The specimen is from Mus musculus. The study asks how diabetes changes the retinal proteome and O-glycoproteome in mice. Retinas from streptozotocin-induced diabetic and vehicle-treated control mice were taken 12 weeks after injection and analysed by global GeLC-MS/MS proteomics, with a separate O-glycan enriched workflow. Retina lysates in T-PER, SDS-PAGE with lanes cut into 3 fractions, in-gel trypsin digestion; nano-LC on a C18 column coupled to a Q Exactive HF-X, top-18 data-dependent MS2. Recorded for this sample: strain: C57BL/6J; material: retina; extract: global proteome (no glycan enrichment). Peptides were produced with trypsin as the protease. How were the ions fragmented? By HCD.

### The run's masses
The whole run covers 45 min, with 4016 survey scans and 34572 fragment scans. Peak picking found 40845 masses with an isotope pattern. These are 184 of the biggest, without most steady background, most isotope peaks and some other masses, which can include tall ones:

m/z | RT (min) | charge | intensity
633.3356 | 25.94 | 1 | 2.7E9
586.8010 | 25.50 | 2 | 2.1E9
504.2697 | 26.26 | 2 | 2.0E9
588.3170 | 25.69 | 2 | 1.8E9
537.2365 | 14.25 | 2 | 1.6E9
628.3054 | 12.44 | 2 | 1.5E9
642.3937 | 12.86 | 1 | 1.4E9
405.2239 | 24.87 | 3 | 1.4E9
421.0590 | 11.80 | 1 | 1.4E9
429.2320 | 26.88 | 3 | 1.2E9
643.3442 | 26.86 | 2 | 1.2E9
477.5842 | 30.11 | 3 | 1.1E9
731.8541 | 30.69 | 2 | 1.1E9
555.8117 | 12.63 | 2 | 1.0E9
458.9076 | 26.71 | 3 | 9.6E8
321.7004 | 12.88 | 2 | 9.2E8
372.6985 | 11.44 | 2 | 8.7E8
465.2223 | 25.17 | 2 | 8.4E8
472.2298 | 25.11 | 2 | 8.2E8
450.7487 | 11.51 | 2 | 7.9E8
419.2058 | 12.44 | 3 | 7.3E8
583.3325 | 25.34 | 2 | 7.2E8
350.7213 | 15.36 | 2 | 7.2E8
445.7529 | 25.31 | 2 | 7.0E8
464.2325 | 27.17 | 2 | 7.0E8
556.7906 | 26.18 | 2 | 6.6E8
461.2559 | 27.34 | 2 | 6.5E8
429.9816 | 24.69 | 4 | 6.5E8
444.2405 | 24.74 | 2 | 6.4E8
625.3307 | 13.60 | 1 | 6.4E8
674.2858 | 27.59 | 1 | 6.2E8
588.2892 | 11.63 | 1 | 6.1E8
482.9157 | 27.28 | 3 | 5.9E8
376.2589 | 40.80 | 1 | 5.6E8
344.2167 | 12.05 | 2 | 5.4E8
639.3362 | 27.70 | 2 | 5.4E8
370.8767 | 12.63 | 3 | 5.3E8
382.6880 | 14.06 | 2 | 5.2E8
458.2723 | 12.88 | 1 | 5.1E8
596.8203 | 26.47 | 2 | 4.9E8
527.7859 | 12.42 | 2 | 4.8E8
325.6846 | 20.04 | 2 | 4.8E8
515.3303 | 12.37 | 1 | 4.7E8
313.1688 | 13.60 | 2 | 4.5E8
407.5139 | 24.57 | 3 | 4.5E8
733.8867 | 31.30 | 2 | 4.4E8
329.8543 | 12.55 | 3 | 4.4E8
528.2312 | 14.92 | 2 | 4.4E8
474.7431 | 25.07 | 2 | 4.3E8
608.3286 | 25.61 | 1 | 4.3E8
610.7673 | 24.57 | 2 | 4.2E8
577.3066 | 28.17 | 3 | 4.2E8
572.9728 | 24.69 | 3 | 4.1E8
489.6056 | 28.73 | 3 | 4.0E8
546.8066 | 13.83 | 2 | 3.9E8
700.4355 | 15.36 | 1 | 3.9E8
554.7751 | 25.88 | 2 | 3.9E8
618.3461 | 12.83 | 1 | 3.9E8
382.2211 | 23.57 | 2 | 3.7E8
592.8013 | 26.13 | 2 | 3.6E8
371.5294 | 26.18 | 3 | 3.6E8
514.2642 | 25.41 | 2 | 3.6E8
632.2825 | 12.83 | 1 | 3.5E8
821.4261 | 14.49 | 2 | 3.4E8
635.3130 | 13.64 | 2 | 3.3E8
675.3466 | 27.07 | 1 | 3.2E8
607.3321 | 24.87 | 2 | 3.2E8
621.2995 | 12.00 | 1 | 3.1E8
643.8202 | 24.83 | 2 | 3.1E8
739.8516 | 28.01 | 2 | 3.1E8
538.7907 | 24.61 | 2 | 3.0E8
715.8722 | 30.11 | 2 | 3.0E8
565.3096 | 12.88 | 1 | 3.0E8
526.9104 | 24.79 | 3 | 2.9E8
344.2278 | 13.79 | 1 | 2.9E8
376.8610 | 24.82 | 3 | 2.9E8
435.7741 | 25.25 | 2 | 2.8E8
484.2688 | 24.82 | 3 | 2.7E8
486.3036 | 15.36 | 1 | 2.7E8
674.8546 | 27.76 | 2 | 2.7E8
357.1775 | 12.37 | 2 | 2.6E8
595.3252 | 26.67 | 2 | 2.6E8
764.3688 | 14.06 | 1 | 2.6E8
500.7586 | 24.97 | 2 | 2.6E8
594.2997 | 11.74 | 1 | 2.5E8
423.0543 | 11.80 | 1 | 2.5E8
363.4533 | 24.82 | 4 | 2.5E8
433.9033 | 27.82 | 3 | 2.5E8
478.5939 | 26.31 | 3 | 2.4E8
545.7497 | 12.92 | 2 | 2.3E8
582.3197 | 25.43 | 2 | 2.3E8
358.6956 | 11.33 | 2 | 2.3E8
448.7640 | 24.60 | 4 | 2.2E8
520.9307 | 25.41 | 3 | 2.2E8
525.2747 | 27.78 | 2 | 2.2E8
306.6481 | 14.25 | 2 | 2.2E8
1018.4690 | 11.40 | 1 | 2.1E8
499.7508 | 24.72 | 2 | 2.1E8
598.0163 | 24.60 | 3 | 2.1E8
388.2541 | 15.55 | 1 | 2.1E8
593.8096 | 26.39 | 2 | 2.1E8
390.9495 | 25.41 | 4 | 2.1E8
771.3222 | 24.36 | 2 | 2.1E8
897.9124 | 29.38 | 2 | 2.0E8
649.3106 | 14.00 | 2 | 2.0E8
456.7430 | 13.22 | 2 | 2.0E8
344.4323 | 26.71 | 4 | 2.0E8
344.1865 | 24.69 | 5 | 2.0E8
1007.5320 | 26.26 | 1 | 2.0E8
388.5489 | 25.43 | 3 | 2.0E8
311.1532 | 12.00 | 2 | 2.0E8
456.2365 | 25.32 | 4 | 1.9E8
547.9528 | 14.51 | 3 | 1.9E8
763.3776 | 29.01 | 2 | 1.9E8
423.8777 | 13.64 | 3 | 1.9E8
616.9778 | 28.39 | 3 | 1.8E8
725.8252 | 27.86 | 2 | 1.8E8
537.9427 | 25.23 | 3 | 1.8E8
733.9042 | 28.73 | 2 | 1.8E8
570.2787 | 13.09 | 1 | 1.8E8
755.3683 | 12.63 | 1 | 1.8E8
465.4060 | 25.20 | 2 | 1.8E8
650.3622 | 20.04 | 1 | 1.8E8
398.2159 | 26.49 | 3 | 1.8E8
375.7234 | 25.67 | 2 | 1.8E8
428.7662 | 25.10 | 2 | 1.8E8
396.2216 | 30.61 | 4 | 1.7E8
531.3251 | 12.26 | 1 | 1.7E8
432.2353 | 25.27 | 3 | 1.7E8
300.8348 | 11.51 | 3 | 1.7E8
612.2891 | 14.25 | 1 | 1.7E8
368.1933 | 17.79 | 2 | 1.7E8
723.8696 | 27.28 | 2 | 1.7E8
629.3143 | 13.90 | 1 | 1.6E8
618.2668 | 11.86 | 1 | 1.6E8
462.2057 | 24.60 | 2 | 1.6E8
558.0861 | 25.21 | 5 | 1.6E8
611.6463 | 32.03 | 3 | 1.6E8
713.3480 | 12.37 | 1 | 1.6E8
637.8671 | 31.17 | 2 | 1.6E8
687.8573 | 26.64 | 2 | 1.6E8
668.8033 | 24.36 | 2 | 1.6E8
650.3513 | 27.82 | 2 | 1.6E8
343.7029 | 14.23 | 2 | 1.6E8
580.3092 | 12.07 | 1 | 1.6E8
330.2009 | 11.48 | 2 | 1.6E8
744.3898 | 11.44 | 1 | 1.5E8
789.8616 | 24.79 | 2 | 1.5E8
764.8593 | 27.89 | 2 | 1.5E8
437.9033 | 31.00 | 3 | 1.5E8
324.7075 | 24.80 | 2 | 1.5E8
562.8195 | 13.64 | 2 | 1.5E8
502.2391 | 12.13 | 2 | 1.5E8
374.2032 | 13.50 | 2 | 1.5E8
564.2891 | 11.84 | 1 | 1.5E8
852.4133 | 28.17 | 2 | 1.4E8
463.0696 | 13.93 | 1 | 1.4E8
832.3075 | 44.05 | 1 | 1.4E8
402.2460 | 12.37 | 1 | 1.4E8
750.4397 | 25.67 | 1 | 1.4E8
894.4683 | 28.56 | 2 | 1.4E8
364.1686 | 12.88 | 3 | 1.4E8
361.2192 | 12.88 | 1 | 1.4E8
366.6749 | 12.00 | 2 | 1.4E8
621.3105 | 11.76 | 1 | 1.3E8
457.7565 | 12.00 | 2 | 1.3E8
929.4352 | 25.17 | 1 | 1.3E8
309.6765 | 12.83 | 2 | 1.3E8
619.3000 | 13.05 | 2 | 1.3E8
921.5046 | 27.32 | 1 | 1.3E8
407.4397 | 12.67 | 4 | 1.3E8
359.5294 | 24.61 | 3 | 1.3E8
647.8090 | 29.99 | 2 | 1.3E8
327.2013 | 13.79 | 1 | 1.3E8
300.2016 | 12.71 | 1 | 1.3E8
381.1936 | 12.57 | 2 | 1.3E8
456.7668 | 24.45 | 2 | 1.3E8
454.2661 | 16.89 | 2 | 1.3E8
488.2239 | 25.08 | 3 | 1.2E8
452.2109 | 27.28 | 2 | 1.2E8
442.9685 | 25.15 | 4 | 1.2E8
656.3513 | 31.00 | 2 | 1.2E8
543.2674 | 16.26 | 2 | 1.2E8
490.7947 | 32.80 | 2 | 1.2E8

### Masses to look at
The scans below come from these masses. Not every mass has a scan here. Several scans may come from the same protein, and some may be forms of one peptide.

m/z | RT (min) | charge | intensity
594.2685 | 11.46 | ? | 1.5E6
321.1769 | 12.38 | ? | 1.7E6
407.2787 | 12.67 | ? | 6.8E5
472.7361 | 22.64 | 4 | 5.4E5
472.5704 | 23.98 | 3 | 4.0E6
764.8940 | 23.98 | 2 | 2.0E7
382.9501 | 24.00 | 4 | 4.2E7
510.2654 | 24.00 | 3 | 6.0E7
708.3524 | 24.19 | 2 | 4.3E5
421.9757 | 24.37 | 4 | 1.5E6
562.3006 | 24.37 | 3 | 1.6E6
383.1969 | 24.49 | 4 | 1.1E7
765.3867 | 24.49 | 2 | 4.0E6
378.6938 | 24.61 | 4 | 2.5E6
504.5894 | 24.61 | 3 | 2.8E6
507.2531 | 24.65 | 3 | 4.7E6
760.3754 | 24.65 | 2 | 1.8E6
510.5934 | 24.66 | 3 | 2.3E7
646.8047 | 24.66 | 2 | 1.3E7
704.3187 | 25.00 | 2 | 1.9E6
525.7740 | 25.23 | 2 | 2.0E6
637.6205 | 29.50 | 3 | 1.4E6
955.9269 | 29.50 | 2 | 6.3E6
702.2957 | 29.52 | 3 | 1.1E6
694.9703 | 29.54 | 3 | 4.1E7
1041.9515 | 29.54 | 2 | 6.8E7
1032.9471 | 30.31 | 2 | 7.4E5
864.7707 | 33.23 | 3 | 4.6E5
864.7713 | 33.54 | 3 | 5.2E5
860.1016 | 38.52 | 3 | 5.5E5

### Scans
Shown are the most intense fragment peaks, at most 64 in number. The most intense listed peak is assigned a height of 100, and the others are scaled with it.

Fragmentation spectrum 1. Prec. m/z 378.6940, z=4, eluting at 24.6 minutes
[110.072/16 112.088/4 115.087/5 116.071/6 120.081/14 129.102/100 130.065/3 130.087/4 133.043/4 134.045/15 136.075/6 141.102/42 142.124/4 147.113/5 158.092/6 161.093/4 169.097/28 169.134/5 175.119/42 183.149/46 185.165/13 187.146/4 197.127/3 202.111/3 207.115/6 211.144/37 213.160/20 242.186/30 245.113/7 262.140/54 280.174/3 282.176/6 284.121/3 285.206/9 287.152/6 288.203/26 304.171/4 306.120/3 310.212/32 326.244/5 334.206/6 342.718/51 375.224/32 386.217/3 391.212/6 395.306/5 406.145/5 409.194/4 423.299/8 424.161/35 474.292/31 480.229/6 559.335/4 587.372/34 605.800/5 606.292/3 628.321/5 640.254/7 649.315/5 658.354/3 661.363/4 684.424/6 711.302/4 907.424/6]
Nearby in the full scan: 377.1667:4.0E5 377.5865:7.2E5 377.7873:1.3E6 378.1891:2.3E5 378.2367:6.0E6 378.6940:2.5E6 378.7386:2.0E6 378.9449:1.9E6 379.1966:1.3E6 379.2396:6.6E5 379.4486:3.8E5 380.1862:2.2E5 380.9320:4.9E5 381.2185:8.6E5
Ions assigned: 110.072 (imm(H)); 112.088 (imm(R-NH3)); 120.081 (imm(F)); 133.043 (imm(C(cam))); 158.092 (y(1)-NH3); 175.119 (y(1)); 187.146 (a(2)); 197.127 (b(2)-H2O); 409.194 (y(3)); 480.229 (y(4)); 605.800 (y(10) 2+); 640.254 (y(5)); 649.315 (y(11) 2+); 711.302 (y(6)); 907.424 (y(8))
Proposed peptide: LTSFRPVAC[Carbamidomethyl]AN[Ammonia-loss]HR
Confidence: 40%

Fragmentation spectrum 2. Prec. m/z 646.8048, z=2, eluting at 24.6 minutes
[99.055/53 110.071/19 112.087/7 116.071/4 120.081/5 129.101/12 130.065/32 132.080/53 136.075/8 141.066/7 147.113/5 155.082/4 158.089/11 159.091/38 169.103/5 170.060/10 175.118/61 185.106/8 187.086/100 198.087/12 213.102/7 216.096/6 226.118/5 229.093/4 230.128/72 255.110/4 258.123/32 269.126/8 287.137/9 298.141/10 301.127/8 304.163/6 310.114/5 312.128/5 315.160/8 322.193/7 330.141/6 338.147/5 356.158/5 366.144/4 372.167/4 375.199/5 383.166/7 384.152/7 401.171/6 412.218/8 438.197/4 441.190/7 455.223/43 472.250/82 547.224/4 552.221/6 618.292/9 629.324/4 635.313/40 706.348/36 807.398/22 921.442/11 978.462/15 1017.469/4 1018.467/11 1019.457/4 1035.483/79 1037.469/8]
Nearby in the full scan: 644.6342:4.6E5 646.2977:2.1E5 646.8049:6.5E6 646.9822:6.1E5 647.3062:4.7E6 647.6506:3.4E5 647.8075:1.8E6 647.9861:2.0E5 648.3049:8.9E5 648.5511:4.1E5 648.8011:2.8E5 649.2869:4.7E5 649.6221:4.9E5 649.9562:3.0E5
Ions assigned: 112.087 (imm(R-NH3)); 136.075 (imm(Y)); 159.091 (imm(W)); 175.118 (y(1)); 198.087 (NT-H2O internal); 216.096 (NT internal); 229.093 (GGN internal); 230.128 (a(2)); 258.123 (b(2)); 287.137 (y(2)-NH3); 298.141 (PAE internal); 301.127 (WGG internal); 304.163 (y(2)); 330.141 (GGNT internal); 372.167 (b(4)); 375.199 (y(3)); 455.223 (y(4)-NH3); 472.250 (y(4)); 618.292 (y(5)-NH3); 635.313 (y(5)); 706.348 (y(6)); 807.398 (y(7)); 921.442 (y(8)); 978.462 (y(9)); 1017.469 (y(10)-H2O); 1035.483 (y(10))
Proposed peptide: AWGGNTAYPAER
Confidence: 99%

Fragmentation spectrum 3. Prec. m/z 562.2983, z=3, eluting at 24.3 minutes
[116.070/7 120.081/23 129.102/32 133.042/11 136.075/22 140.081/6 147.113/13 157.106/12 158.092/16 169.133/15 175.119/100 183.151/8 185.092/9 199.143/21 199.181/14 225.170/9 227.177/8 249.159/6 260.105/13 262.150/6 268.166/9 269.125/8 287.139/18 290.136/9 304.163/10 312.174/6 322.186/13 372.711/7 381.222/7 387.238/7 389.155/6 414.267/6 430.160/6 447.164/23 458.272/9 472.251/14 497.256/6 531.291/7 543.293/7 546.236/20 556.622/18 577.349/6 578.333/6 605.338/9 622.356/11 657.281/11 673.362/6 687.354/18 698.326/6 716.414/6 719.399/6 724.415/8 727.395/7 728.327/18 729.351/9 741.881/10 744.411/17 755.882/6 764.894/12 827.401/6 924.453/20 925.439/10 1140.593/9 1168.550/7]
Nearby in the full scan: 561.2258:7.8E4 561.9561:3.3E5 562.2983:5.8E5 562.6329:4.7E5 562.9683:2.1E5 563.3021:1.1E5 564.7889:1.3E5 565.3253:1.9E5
Ions assigned: 120.081 (imm(F)); 133.042 (imm(C(cam))); 157.106 (y(1)-H2O); 158.092 (y(1)-NH3); 175.119 (y(1)); 268.166 (PVA internal); 312.174 (y(2)); 372.711 (b(6)-NH3 2+); 381.222 (b(6) 2+); 458.272 (b(4)); 497.256 (y(4)); 556.622 (precursor-NH3 3+); 605.338 (b(5)); 657.281 (y(5)); 687.354 (b(12) 2+); 728.327 (y(6)); 744.411 (b(6)-NH3); 755.882 (b(13) 2+); 764.894 (y(13) 2+); 827.401 (y(7)); 924.453 (y(8))
Proposed peptide: RLTSFRPVAC[Carbamidomethyl]ANHR
Confidence: 99%

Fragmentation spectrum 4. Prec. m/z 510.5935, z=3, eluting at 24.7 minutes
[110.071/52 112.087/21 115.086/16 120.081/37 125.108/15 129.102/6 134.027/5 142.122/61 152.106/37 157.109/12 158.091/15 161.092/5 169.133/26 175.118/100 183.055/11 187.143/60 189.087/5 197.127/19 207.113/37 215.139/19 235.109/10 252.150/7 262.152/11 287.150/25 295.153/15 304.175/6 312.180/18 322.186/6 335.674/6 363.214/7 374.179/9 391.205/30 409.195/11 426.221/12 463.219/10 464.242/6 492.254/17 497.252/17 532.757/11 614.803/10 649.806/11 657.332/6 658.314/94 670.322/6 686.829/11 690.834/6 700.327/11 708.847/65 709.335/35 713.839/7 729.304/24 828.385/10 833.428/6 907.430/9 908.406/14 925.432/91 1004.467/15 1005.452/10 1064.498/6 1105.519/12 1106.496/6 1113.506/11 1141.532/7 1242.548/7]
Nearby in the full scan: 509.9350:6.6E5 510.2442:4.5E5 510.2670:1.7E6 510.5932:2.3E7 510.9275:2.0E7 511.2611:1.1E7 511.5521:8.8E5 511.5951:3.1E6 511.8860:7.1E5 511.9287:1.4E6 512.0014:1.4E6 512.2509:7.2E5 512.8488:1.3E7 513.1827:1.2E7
Ions assigned: nothing assigned
Proposed peptide: unknown

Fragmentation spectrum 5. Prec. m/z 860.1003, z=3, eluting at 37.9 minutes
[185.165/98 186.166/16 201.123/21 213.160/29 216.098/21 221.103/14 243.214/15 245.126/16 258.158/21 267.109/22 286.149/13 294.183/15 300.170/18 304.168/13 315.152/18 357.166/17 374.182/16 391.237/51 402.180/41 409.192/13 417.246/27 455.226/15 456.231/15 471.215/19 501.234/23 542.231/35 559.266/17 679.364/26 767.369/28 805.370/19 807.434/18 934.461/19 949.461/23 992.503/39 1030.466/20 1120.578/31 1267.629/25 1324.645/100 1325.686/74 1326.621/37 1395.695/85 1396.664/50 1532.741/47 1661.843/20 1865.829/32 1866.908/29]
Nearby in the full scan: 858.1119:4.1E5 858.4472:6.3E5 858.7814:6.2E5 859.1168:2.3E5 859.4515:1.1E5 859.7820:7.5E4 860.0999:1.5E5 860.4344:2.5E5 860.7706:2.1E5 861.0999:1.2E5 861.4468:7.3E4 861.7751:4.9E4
Ions assigned: 185.165 (a(2)); 213.160 (b(2)); 216.098 (SGA internal); 286.149 (y(2)-H2O); 417.246 (y(3)); 679.364 (y(5)); 807.434 (y(6)); 992.503 (y(8)); 1120.578 (y(9)); 1267.629 (y(10)); 1324.645 (y(11)); 1395.695 (y(12)); 1532.741 (y(13))
Proposed peptide: VLSGAWVGFEHAGFQGQQYVLER
Confidence: 90%

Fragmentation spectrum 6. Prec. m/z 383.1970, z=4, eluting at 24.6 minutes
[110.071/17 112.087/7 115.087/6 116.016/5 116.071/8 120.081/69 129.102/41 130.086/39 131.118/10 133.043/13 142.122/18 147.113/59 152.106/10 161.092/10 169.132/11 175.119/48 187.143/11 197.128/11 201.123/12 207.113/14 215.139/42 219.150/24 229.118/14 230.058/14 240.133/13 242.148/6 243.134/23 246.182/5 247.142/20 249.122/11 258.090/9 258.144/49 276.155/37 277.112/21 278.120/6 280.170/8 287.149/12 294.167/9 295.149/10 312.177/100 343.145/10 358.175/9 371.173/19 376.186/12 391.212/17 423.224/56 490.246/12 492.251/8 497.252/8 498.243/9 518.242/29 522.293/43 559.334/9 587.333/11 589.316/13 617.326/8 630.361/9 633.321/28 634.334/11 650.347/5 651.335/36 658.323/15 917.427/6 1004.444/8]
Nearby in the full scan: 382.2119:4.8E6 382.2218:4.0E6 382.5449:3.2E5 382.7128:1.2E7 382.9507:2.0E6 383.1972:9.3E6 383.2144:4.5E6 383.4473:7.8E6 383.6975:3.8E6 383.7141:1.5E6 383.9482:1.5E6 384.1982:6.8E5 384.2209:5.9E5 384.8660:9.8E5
Ions assigned: 110.071 (imm(H)); 112.087 (imm(R-NH3)); 120.081 (imm(F)); 133.043 (imm(C(cam))); 175.119 (y(1)); 187.143 (a(2)); 197.128 (b(2)-H2O); 215.139 (b(2)); 294.167 (b(5)-H2O 2+); 295.149 (y(2)-NH3); 312.177 (y(2)); 391.212 (SFR internal); 498.243 (y(4)); 587.333 (b(5)-H2O); 658.323 (y(11) 2+)
Proposed peptide: LTSFRPVAC[Carbamidomethyl]AN[Deamidated]HR
Confidence: 35%

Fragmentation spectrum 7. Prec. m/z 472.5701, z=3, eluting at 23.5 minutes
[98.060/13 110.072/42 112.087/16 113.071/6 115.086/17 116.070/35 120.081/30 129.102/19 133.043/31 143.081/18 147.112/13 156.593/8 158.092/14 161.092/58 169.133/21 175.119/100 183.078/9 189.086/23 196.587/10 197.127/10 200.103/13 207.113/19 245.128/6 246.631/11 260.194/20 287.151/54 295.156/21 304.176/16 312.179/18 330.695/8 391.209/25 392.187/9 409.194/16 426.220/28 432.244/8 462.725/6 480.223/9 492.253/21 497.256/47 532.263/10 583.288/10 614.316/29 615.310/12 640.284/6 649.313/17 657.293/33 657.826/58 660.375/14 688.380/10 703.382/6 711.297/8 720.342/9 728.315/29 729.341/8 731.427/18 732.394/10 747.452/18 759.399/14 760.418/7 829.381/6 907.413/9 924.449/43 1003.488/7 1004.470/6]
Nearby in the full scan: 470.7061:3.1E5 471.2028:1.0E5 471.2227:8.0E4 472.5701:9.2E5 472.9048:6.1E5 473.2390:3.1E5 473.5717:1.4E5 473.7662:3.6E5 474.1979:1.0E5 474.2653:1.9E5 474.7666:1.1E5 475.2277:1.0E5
Relative to scan 3, the neutral mass is about 269.18 Da lighter. The peaks in common include that scan's y(1), y(2), y(4), y(5), y(6) and y(8). Shifted by that mass, divided by the ion's charge: scan 3's b(4) to 189.086 (b(2) here), b(6) 2+ to 246.631 (b(4) 2+ here).
Ions assigned: 110.072 (imm(H)); 112.087 (imm(R-NH3)); 120.081 (imm(F)); 133.043 (imm(C(cam))); 156.593 (y(2) 2+); 158.092 (y(1)-NH3); 161.092 (a(2)); 169.133 (PV-CO internal); 175.119 (y(1)); 189.086 (b(2)); 197.127 (PV internal); 246.631 (b(4) 2+); 295.156 (b(5) 2+); 304.176 (FR internal); 312.179 (y(2)); 391.209 (SFR internal); 409.194 (y(3)-NH3); 426.220 (y(3)); 462.725 (y(8) 2+); 480.223 (y(4)-NH3); 492.253 (b(4)); 497.256 (y(4)); 532.263 (y(9)-NH3 2+); 614.316 (y(10) 2+); 649.313 (y(11)-NH3 2+); 657.293 (y(5)); 657.826 (y(11) 2+); 688.380 (b(6)); 711.297 (y(6)-NH3); 728.315 (y(6)); 907.413 (y(8)-NH3); 924.449 (y(8))
Proposed peptide: TSFRPVAC[Carbamidomethyl]ANHR
Confidence: 99%

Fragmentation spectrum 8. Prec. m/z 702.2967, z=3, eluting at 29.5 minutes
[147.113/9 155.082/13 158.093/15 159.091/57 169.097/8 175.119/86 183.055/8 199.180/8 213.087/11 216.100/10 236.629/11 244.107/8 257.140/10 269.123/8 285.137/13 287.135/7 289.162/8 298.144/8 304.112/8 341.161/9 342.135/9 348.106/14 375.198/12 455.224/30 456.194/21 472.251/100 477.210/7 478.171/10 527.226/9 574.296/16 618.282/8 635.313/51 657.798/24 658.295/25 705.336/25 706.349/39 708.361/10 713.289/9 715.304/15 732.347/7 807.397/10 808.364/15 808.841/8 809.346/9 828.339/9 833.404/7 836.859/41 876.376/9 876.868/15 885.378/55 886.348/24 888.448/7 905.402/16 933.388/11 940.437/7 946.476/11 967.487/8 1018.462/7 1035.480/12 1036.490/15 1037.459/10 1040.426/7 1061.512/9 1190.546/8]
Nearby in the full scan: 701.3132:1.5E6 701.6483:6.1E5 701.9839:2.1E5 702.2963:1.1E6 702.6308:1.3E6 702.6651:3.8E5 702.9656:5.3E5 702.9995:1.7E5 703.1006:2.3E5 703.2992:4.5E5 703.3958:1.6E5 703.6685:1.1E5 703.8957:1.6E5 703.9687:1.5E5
Compared with scan 2, the neutral mass is about 812.27 Da heavier. Recurring here: that scan's y(1), y(3), y(4), y(5), y(6), y(7) and y(10).
Ions assigned: 155.082 (PG internal); 158.093 (y(1)-NH3); 159.091 (imm(W)); 169.097 (PA internal); 175.119 (y(1)); 216.100 (NT internal); 236.629 (y(4) 2+); 244.107 (GW internal); 287.135 (y(2)-NH3); 341.161 (PGW internal); 375.198 (y(3)); 455.224 (y(4)-NH3); 472.251 (y(4)); 478.171 (PGWD[Cation:Na] internal); 618.282 (y(5)-NH3); 635.313 (y(5)); 706.349 (y(6)); 715.304 (y(13) 2+); 807.397 (y(7)); 828.339 (y(15)-NH3 2+); 836.859 (y(15) 2+); 876.376 (y(16)-H2O 2+); 876.868 (y(16)-NH3 2+); 885.378 (y(16) 2+); 1018.462 (y(10)-NH3); 1035.480 (y(10)); 1036.490 (y(10) iso1)
Proposed peptide: GDYPGWDAWGGNTAYPAER, carrying a sodium ion in place of a proton (+21.982 Da) at an undetermined site
Confidence: 90%

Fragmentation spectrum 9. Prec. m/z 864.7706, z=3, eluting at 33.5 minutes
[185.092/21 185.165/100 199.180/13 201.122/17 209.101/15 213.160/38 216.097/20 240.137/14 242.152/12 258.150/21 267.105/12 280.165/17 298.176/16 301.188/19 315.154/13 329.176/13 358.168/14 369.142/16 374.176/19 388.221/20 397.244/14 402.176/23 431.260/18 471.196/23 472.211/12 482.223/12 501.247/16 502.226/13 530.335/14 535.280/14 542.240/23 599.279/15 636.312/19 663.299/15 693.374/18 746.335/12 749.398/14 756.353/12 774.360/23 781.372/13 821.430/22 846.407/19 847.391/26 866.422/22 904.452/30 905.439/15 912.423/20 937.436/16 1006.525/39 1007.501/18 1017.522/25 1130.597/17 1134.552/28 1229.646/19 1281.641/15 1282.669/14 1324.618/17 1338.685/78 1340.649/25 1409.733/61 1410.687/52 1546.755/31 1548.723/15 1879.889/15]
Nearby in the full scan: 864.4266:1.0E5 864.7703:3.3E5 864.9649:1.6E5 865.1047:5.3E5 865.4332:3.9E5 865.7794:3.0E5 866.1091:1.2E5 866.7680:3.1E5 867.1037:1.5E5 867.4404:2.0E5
Ions assigned: 185.165 (a(2)); 213.160 (b(2)); 216.097 (SGA internal); 402.176 (SGAW internal); 431.260 (y(3)); 471.196 (GFEH internal); 530.335 (y(4)); 1006.525 (y(8)); 1281.641 (y(10)); 1338.685 (y(11)); 1409.733 (y(12)); 1546.755 (y(13)); 1879.889 (y(16))
Proposed peptide: VLSGAWVGFEHAGFQGQQYVLE[Methyl]R
Confidence: 40%

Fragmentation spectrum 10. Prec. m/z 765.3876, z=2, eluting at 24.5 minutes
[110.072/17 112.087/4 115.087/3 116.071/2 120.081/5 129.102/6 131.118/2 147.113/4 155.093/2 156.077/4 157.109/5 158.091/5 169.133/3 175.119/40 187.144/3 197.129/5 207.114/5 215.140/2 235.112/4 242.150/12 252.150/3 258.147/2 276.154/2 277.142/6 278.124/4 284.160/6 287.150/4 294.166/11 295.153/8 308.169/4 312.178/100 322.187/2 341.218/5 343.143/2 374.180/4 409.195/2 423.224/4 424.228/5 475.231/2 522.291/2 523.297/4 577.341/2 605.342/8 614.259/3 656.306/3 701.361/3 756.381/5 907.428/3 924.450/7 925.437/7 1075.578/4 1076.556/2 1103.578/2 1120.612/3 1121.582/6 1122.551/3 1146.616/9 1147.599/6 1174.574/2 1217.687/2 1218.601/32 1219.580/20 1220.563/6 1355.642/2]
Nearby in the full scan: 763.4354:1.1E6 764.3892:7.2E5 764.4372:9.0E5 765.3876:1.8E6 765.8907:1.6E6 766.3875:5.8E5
Ions assigned: 110.072 (imm(H)); 112.087 (imm(R-NH3)); 120.081 (imm(F)); 157.109 (y(1)-H2O); 158.091 (y(1)-NH3); 175.119 (y(1)); 187.144 (a(2)); 197.129 (b(2)-H2O); 215.140 (b(2)); 284.160 (b(3)-H2O); 294.166 (y(2)-H2O); 295.153 (y(2)-NH3); 312.178 (y(2)); 409.195 (y(3)-H2O); 605.342 (b(5)); 614.259 (PVAC[Carbamidomethyl]AN[Deamidated] internal); 756.381 (precursor-H2O 2+); 925.437 (y(8)); 1075.578 (a(10)); 1103.578 (b(10)); 1218.601 (b(11)); 1355.642 (b(12))
Proposed peptide: LTSFRPVAC[Carbamidomethyl]AN[Deamidated]HR
Confidence: 55%

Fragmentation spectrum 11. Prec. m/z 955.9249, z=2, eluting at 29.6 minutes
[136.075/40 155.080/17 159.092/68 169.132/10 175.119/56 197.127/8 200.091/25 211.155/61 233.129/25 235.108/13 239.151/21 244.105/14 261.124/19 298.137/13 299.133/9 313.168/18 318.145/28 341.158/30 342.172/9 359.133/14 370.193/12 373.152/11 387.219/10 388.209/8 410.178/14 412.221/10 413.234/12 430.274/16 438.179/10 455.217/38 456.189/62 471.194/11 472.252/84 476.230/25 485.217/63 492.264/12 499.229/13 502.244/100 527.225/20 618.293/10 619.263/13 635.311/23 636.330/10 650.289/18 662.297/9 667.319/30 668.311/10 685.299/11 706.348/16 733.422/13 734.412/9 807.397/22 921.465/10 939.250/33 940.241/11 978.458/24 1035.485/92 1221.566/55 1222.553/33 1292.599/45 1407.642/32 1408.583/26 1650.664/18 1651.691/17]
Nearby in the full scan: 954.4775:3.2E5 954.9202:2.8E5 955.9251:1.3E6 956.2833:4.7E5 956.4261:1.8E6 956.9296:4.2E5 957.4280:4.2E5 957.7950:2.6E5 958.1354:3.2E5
Against scan 2, the neutral mass is about 618.24 Da heavier. The peaks in common include scan 2's y(1), y(4), y(5), y(6), y(7), y(9) and y(10).
Ions assigned: 136.075 (imm(Y)); 155.080 (PG internal); 159.092 (imm(W)); 175.119 (y(1)); 233.129 (a(2)); 235.108 (AY internal); 261.124 (b(2)); 298.137 (PAE internal); 318.145 (b(3)); 341.158 (PGW internal); 359.133 (GWD internal); 373.152 (WDA internal); 455.217 (y(4)-NH3); 456.189 (PGWD internal); 472.252 (y(4)); 527.225 (PGWDA internal); 618.293 (y(5)-NH3); 635.311 (y(5)); 706.348 (y(6)); 807.397 (y(7)); 978.458 (y(9)); 1035.485 (y(10)); 1221.566 (y(11)); 1292.599 (y(12)); 1407.642 (y(13))
Proposed peptide: YPGWDAWGGNTAYPAER
Confidence: 99%

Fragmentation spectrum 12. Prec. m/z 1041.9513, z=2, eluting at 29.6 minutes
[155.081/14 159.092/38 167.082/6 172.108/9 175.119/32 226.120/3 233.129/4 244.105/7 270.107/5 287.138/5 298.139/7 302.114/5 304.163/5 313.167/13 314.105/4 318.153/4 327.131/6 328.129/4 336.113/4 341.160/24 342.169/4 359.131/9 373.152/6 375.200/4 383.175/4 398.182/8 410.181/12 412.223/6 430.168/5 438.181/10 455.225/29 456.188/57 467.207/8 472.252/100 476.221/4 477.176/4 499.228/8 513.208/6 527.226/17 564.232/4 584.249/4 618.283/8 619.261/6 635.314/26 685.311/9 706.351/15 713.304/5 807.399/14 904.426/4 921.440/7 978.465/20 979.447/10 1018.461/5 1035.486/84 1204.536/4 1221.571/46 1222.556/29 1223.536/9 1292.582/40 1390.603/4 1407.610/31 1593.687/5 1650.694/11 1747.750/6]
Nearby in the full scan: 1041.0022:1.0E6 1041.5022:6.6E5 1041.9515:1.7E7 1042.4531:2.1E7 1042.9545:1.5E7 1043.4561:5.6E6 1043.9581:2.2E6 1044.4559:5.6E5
Against scan 8, the neutral mass is about 21.98 Da lighter. The peaks in common include scan 8's y(1), y(3), y(4), y(5), y(6), y(7) and y(10).
Ions assigned: 155.081 (PG internal); 159.092 (imm(W)); 175.119 (y(1)); 287.138 (y(2)-NH3); 298.139 (PAE internal); 302.114 (WD internal); 304.163 (y(2)); 336.113 (b(3)); 341.160 (PGW internal); 373.152 (WDA internal); 375.200 (y(3)); 430.168 (GWDA internal); 455.225 (y(4)-NH3); 456.188 (PGWD internal); 472.252 (y(4)); 527.226 (PGWDA internal); 618.283 (y(5)-NH3); 635.314 (y(5)); 706.351 (y(6)); 713.304 (PGWDAW internal); 807.399 (y(7)); 904.426 (y(8)-NH3); 921.440 (y(8)); 978.465 (y(9)); 1018.461 (y(10)-NH3); 1035.486 (y(10)); 1204.536 (y(11)-NH3); 1221.571 (y(11)); 1292.582 (y(12)); 1390.603 (y(13)-NH3); 1407.610 (y(13)); 1593.687 (y(14)); 1747.750 (y(16))
Proposed peptide: GDYPGWDAWGGNTAYPAER
Confidence: 99%

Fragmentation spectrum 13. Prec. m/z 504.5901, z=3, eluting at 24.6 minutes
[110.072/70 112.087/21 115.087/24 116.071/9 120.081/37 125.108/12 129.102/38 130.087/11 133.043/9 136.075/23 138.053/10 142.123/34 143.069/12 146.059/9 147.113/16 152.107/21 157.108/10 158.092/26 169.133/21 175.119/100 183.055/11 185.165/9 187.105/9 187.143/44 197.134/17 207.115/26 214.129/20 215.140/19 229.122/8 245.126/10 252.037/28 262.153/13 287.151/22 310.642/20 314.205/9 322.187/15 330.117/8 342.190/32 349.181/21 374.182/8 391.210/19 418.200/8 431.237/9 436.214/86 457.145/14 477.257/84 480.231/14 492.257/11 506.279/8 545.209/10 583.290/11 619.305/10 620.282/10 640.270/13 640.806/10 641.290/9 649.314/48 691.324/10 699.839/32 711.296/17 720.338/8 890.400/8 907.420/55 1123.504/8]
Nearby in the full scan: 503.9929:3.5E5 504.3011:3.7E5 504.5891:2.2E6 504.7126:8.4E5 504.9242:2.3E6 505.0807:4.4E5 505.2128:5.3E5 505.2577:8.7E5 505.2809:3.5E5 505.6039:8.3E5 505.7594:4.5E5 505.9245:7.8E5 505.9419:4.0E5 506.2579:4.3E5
Ions assigned: 110.072 (imm(H)); 112.087 (imm(R-NH3)); 120.081 (imm(F)); 133.043 (imm(C(cam))); 157.108 (y(1)-H2O); 158.092 (y(1)-NH3); 175.119 (y(1)); 187.143 (a(2)); 215.140 (b(2)); 391.210 (SFR internal); 480.231 (y(4)); 492.257 (TSFR internal); 640.806 (y(11)-NH3 2+); 649.314 (y(11) 2+); 691.324 (y(12)-NH3 2+); 699.839 (y(12) 2+); 711.296 (y(6)); 890.400 (y(8)-NH3); 907.420 (y(8))
Proposed peptide: LTSFRPVAC[Carbamidomethyl]AN[Ammonia-loss]HR
Confidence: 70%

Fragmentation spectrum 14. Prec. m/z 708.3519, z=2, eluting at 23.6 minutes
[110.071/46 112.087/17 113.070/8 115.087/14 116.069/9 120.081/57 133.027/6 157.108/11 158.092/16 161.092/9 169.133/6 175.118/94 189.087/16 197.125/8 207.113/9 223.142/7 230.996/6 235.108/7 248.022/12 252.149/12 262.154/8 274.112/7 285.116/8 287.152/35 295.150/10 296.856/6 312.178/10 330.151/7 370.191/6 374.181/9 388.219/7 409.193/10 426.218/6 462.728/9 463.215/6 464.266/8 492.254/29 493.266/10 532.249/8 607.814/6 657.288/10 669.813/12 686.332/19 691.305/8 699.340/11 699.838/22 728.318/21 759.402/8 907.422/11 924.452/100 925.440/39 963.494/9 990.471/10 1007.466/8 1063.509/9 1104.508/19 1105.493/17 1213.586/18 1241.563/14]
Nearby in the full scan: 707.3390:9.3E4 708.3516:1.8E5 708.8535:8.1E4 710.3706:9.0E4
The same neutral mass as scan 7, at another charge and at about the same time. Recurring here: scan 7's b(4), y(1), y(2), y(3), y(5), y(6), y(8) and y(8) 2+.
Ions assigned: 110.071 (imm(H)); 112.087 (imm(R-NH3)); 120.081 (imm(F)); 157.108 (y(1)-H2O); 158.092 (y(1)-NH3); 161.092 (a(2)); 175.118 (y(1)); 189.087 (b(2)); 207.113 (SF-CO internal); 235.108 (SF internal); 295.150 (y(2)-NH3); 312.178 (y(2)); 409.193 (y(3)-NH3); 426.218 (y(3)); 462.728 (y(8) 2+); 492.254 (b(4)); 657.288 (y(5)); 699.340 (precursor-H2O 2+); 699.838 (precursor-NH3 2+); 728.318 (y(6)); 759.402 (b(7)); 907.422 (y(8)-NH3); 924.452 (y(8)); 990.471 (b(9)); 1063.509 (y(9)-NH3); 1104.508 (b(10)); 1213.586 (a(11)); 1241.563 (b(11))
Proposed peptide: TSFRPVAC[Carbamidomethyl]ANHR
Confidence: 99%

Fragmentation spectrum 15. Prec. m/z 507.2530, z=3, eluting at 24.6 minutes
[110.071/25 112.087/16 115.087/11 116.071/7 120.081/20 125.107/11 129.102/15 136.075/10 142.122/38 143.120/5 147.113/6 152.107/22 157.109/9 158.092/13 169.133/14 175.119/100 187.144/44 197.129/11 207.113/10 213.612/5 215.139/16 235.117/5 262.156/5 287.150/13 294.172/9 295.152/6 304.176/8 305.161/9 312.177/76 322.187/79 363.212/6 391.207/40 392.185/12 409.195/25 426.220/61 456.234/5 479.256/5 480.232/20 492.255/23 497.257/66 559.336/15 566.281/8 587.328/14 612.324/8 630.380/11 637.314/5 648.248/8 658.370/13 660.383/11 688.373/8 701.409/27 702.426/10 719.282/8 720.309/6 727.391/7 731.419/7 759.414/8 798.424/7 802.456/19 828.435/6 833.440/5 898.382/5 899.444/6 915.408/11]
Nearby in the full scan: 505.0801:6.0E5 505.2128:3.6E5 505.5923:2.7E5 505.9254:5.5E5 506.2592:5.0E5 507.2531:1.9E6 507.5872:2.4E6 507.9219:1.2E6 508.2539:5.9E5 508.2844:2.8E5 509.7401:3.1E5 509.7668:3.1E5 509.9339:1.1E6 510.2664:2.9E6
Relative to scan 14, this peptide measures about 104.05 Da heavier. Shared peaks include scan 14's y(1), y(2) and y(3).
Ions assigned: 110.071 (imm(H)); 112.087 (imm(R-NH3)); 120.081 (imm(F)); 157.109 (y(1)-H2O); 158.092 (y(1)-NH3); 175.119 (y(1)); 187.144 (a(2)); 197.129 (b(2)-H2O); 213.612 (y(3) 2+); 215.139 (b(2)); 294.172 (b(5)-H2O 2+); 295.152 (y(2)-NH3); 304.176 (FR internal); 312.177 (y(2)); 391.207 (SFR internal); 409.195 (y(3)-NH3); 426.220 (y(3)); 480.232 (y(4)-NH3); 492.255 (TSFR internal); 497.257 (y(4)); 587.328 (b(5)-H2O); 648.248 (y(5)); 719.282 (y(6)); 898.382 (y(8)-NH3); 915.408 (y(8))
Proposed peptide: LTSFRPVAC[Trioxidation]ANHR
Confidence: 90%

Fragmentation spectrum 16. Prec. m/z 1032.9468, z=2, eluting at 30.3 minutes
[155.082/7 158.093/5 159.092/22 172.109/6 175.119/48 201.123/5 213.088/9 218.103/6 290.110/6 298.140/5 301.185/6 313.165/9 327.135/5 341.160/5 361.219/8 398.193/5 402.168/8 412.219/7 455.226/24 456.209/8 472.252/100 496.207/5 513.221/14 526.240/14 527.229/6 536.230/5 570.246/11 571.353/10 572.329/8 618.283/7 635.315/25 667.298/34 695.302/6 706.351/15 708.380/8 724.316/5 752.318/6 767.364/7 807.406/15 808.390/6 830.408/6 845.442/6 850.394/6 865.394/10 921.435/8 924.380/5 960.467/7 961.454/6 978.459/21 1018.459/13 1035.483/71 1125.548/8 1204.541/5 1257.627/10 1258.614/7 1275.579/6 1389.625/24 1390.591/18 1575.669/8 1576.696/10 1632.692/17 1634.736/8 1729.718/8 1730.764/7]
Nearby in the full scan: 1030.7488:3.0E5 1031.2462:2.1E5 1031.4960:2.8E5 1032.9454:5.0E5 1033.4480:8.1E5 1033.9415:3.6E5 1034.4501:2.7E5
Compared with scan 12, this peptide measures about 18.01 Da lighter. Recurring here: that scan's y(1), y(4), y(5), y(6), y(7), y(8), y(9) and y(10). Shifted by that mass: scan 12's y(13) to 1389.625, y(14) to 1575.669.
Ions assigned: 155.082 (PG internal); 158.093 (y(1)-NH3); 159.092 (imm(W)); 175.119 (y(1)); 298.140 (PAE internal); 341.160 (PGW internal); 455.226 (y(4)-NH3); 472.252 (y(4)); 618.283 (y(5)-NH3); 635.315 (y(5)); 695.302 (y(13) 2+); 706.351 (y(6)); 807.406 (y(7)); 865.394 (y(16) 2+); 921.435 (y(8)); 960.467 (y(9)-H2O); 961.454 (y(9)-NH3); 978.459 (y(9)); 1018.459 (y(10)-NH3); 1035.483 (y(10)); 1204.541 (y(11)-NH3); 1275.579 (y(12)-NH3); 1389.625 (y(13)); 1575.669 (y(14)); 1632.692 (y(15))
Proposed peptide: GDYPGWD[Dehydrated]AWGGNTAYPAER
Confidence: 90%

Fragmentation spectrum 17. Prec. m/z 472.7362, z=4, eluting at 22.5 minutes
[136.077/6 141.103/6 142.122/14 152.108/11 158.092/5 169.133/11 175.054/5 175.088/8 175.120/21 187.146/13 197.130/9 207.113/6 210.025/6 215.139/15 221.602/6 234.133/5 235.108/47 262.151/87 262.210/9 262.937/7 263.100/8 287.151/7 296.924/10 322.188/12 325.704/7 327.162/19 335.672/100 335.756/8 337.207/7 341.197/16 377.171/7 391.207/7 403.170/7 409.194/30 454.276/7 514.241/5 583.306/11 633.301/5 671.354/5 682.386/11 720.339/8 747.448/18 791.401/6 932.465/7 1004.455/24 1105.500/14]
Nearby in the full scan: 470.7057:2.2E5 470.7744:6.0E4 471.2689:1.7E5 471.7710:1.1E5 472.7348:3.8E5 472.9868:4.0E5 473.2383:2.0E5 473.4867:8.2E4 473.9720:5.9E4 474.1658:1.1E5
Ions assigned: 158.092 (y(1)-NH3); 175.120 (y(1)); 187.146 (a(2)); 197.130 (b(2)-H2O); 207.113 (SF-CO internal); 215.139 (b(2)); 235.108 (SF internal); 262.151 (y(2)); 327.162 (y(5)-NH3 2+); 335.672 (y(5) 2+); 377.171 (y(3)); 391.207 (SFR internal); 409.194 (N[Deamidated]HR internal); 633.301 (y(11)-H2O 2+); 720.339 (y(12) 2+)
Proposed peptide: LTSFRPVAC[Carbamidomethyl]AN[Deamidated]HRDSR
Confidence: 75%

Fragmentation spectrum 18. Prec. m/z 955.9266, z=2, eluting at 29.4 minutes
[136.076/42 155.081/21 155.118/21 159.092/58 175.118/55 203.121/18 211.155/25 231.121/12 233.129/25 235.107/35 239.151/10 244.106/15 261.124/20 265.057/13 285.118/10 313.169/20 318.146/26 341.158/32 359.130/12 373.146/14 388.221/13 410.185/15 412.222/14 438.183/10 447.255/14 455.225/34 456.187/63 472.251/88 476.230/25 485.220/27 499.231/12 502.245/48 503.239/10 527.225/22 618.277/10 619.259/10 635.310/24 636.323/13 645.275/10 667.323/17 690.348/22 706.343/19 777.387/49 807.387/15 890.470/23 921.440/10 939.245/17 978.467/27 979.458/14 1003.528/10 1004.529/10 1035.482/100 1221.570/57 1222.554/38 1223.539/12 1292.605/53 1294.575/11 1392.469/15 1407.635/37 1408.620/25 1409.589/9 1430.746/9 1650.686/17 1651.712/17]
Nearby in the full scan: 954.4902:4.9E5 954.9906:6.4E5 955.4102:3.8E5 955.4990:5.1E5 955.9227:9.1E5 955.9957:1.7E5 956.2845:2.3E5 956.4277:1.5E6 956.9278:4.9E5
The same precursor as scan 11 and at about the same time. Recurring here: that scan's y(5), y(6), y(7), y(9), y(10), y(11), y(12) and y(13).
Ions assigned: 136.076 (imm(Y)); 155.081 (PG internal); 159.092 (imm(W)); 175.118 (y(1)); 233.129 (a(2)); 235.107 (AY internal); 244.106 (GW internal); 261.124 (b(2)); 318.146 (b(3)); 341.158 (PGW internal); 455.225 (y(4)-NH3); 456.187 (PGWD internal); 472.251 (y(4)); 527.225 (PGWDA internal); 618.277 (y(5)-NH3); 619.259 (b(5)); 635.310 (y(5)); 706.343 (y(6)); 807.387 (y(7)); 921.440 (y(8)); 978.467 (y(9)); 1035.482 (y(10)); 1221.570 (y(11)); 1292.605 (y(12)); 1407.635 (y(13))
Proposed peptide: YPGWDAWGGNTAYPAER
Confidence: 99%

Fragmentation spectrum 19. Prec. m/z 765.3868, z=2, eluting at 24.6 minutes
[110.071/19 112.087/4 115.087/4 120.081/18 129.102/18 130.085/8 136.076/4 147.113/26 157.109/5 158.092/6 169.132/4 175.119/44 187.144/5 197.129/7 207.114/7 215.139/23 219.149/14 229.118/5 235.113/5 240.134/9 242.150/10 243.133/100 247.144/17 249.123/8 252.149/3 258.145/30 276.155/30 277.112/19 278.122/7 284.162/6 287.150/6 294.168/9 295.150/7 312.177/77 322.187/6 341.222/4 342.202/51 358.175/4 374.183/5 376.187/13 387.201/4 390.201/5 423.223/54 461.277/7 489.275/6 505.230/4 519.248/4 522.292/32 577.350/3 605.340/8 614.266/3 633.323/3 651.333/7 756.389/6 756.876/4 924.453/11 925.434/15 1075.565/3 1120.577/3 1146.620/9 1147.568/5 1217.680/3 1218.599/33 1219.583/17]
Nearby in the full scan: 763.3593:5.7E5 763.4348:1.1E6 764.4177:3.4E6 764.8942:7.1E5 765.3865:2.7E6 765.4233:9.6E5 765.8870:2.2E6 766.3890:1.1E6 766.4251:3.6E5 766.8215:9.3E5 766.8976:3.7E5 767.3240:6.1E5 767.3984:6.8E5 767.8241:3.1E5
Compared with scan 15, the neutral mass is about 10.02 Da heavier. Shared peaks include that scan's b(2), y(1) and y(2). Shifted by that mass: scan 15's y(8) to 925.434.
Ions assigned: 110.071 (imm(H)); 112.087 (imm(R-NH3)); 120.081 (imm(F)); 157.109 (y(1)-H2O); 158.092 (y(1)-NH3); 175.119 (y(1)); 187.144 (a(2)); 197.129 (b(2)-H2O); 215.139 (b(2)); 284.162 (b(3)-H2O); 294.168 (y(2)-H2O); 295.150 (y(2)-NH3); 312.177 (y(2)); 605.340 (b(5)); 756.876 (precursor-NH3 2+); 925.434 (y(8)); 1218.599 (b(11))
Proposed peptide: LTSFRPVAC[Carbamidomethyl]AN[Deamidated]HR
Confidence: 65%

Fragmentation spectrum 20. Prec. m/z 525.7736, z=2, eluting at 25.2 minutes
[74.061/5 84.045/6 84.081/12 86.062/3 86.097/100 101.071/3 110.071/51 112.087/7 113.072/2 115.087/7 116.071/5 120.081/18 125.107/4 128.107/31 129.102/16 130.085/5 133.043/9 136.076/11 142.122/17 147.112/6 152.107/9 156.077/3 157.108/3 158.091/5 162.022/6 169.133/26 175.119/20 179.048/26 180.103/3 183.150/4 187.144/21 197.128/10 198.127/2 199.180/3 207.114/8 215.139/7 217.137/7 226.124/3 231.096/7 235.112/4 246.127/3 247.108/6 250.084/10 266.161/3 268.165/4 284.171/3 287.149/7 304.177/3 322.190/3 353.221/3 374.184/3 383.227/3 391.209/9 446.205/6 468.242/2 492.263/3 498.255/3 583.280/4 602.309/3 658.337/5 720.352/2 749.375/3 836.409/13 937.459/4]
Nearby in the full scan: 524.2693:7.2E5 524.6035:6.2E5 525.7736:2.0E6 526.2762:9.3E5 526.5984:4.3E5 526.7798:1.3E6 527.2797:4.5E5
Against scan 15, this peptide measures about 469.20 Da lighter. The peaks in common include that scan's b(2). Moved by the same mass: scan 15's y(5) to 179.048 (y(1) here), y(6) to 250.084 (y(2) here), y(8) to 446.205 (y(4) here).
Ions assigned: 74.061 (imm(T)); 86.097 (imm(L/I)); 112.087 (imm(R-NH3)); 120.081 (imm(F)); 133.043 (imm(C(cam))); 179.048 (y(1)); 187.144 (a(2)); 197.128 (b(2)-H2O); 215.139 (b(2)); 250.084 (y(2)); 268.165 (PVA internal); 391.209 (SFR internal); 446.205 (y(4)); 602.309 (y(5)); 749.375 (y(6)); 836.409 (y(7)); 937.459 (y(8))
Proposed peptide: LTSFRPVAC[Carbamidomethyl]
Confidence: 99%

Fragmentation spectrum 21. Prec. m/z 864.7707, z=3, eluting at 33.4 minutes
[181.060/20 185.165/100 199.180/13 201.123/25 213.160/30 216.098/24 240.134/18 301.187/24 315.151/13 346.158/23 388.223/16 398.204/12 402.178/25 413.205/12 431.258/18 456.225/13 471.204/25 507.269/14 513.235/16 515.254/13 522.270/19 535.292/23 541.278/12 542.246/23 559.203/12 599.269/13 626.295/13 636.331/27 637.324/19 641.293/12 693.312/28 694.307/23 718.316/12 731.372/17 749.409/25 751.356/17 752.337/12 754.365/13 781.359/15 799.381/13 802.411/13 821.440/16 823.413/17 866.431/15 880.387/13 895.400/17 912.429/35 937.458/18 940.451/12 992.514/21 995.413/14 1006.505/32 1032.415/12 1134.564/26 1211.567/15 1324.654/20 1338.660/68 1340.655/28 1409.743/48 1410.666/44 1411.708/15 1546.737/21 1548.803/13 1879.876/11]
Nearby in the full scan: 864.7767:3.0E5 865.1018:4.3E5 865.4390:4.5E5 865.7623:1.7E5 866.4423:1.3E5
Ions assigned: 185.165 (a(2)); 213.160 (b(2)); 216.098 (SGA internal); 431.258 (y(3)); 821.440 (y(6)); 940.451 (y(16) 2+); 1006.505 (y(8)); 1134.564 (y(9)); 1338.660 (y(11)); 1409.743 (y(12)); 1546.737 (y(13)); 1879.876 (y(16))
Proposed peptide: VLSGAWVGFEHAGFQGQQYVLE[Methyl]R
Confidence: 35%

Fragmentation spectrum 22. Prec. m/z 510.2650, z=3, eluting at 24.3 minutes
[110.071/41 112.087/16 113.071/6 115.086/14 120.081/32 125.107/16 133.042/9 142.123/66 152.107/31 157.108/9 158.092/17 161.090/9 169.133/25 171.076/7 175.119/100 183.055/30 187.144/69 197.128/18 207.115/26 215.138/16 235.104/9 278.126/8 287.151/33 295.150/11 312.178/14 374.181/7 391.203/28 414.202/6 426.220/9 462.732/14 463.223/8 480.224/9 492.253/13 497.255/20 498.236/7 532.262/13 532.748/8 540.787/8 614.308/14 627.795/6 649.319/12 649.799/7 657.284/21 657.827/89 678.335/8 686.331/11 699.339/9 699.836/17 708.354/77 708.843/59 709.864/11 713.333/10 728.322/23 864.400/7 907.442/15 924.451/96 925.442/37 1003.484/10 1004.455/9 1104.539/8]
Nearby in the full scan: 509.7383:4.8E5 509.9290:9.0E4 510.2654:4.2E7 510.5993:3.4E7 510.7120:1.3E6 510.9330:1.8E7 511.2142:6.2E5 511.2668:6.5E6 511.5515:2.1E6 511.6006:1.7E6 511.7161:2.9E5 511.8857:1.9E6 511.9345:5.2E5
Against scan 15, the neutral mass is about 9.04 Da heavier. Recurring here: scan 15's b(2), y(1), y(2), y(3) and y(4). Shifted by that mass: scan 15's y(5) to 657.284, y(6) to 728.322, y(8) to 924.451.
Ions assigned: 110.071 (imm(H)); 112.087 (imm(R-NH3)); 120.081 (imm(F)); 133.042 (imm(C(cam))); 157.108 (y(1)-H2O); 158.092 (y(1)-NH3); 175.119 (y(1)); 187.144 (a(2)); 197.128 (b(2)-H2O); 215.138 (b(2)); 295.150 (y(2)-NH3); 312.178 (y(2)); 414.202 (y(7) 2+); 426.220 (y(3)); 462.732 (y(8) 2+); 480.224 (y(4)-NH3); 492.253 (TSFR internal); 497.255 (y(4)); 532.262 (y(9)-NH3 2+); 540.787 (y(9) 2+); 614.308 (y(10) 2+); 649.319 (y(11)-NH3 2+); 657.284 (y(5)); 657.827 (y(11) 2+); 699.339 (y(12)-H2O 2+); 699.836 (y(12)-NH3 2+); 708.354 (y(12) 2+); 728.322 (y(6)); 924.451 (y(8))
Proposed peptide: LTSFRPVAC[Carbamidomethyl]ANHR
Confidence: 99%

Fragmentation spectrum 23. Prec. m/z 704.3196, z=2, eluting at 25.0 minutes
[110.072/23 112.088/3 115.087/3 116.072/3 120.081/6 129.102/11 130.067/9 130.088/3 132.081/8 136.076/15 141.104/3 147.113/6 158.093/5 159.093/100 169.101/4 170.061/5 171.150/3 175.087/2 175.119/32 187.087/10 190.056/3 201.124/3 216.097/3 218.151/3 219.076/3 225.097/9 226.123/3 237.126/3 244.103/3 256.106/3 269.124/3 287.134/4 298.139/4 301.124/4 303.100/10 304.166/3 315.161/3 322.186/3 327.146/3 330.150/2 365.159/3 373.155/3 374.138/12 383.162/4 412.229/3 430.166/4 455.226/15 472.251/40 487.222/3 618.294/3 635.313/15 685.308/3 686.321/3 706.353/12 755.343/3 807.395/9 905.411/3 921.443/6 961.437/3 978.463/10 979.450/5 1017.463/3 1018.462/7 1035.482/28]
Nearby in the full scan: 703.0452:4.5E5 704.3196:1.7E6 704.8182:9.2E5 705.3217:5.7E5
Against scan 2, the neutral mass is about 115.03 Da heavier. The peaks in common include scan 2's y(2), y(4), y(5), y(6), y(7), y(8), y(9) and y(10). Moved by the same mass: scan 2's b(2) to 373.155 (b(3) here).
Ions assigned: 112.088 (imm(R-NH3)); 136.076 (imm(Y)); 158.093 (y(1)-NH3); 159.093 (imm(W)); 175.119 (y(1)); 216.097 (NT internal); 287.134 (y(2)-NH3); 298.139 (PAE internal); 304.166 (y(2)); 373.155 (b(3)); 430.166 (b(4)); 455.226 (y(4)-NH3); 472.251 (y(4)); 618.294 (y(5)-NH3); 635.313 (y(5)); 706.353 (y(6)); 807.395 (y(7)); 921.443 (y(8)); 961.437 (y(9)-NH3); 978.463 (y(9)); 1017.463 (y(10)-H2O); 1018.462 (y(10)-NH3); 1035.482 (y(10))
Proposed peptide: DAWGGNTAYPAER
Confidence: 99%

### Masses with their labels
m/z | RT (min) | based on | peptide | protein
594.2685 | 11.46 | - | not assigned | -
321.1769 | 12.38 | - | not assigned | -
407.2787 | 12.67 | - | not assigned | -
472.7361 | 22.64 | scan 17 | LTSFRPVAC[Carbamidomethyl]AN[Deamidated]HRDSR (uncertain) | Cryba4, if the peptide is right
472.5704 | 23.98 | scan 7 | TSFRPVAC[Carbamidomethyl]ANHR | Cryba4
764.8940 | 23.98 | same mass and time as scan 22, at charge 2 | LTSFRPVAC[Carbamidomethyl]ANHR | Cryba4
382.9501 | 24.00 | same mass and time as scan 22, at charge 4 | LTSFRPVAC[Carbamidomethyl]ANHR | Cryba4
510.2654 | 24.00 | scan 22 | LTSFRPVAC[Carbamidomethyl]ANHR | Cryba4
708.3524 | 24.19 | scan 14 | TSFRPVAC[Carbamidomethyl]ANHR | Cryba4
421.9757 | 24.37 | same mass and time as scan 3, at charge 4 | RLTSFRPVAC[Carbamidomethyl]ANHR | Cryba4
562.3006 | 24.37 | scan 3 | RLTSFRPVAC[Carbamidomethyl]ANHR | Cryba4
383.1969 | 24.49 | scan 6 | LTSFRPVAC[Carbamidomethyl]AN[Deamidated]HR (only a guess) | Cryba4, if the peptide is right
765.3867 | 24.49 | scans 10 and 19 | LTSFRPVAC[Carbamidomethyl]AN[Deamidated]HR (uncertain) | Cryba4, if the peptide is right
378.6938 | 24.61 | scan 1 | LTSFRPVAC[Carbamidomethyl]AN[Ammonia-loss]HR (only a guess) | Cryba4, if the peptide is right
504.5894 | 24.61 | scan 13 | LTSFRPVAC[Carbamidomethyl]AN[Ammonia-loss]HR (uncertain) | Cryba4, if the peptide is right
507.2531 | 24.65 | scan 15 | LTSFRPVAC[Trioxidation]ANHR | Cryba4
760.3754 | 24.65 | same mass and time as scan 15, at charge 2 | LTSFRPVAC[Trioxidation]ANHR | Cryba4
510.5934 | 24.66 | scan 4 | not assigned | -
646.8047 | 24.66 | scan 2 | AWGGNTAYPAER | Cryba4
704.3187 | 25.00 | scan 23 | DAWGGNTAYPAER | Cryba4
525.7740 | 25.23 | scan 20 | LTSFRPVAC[Carbamidomethyl] | Cryba4
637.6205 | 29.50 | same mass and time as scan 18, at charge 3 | YPGWDAWGGNTAYPAER | Cryba4
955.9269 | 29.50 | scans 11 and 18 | YPGWDAWGGNTAYPAER | Cryba4
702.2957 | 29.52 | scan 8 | GDYPGWDAWGGNTAYPAER with a sodium ion in place of a proton (+21.982 Da); the site is not settled | Cryba4
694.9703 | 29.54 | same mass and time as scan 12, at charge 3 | GDYPGWDAWGGNTAYPAER | Cryba4
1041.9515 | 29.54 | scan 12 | GDYPGWDAWGGNTAYPAER | Cryba4
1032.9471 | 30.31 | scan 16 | GDYPGWD[Dehydrated]AWGGNTAYPAER | Cryba4
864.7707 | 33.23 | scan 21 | VLSGAWVGFEHAGFQGQQYVLE[Methyl]R (only a guess) | Cryba4, if the peptide is right
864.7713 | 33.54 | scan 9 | VLSGAWVGFEHAGFQGQQYVLE[Methyl]R (only a guess) | Cryba4, if the peptide is right
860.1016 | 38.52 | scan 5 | VLSGAWVGFEHAGFQGQQYVLER | Cryba4

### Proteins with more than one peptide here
- Scans 2, 3, 5, 7, 8, 11, 12, 14, 15, 16, 18, 20, 22 and 23: 9 peptides of Beta-crystallin A4 (Cryba4, Q9JJV0). These scans cover residues 49-103 of its 196 residues. Scans 1, 6, 9, 10, 13, 17, 19 and 21 may belong here too.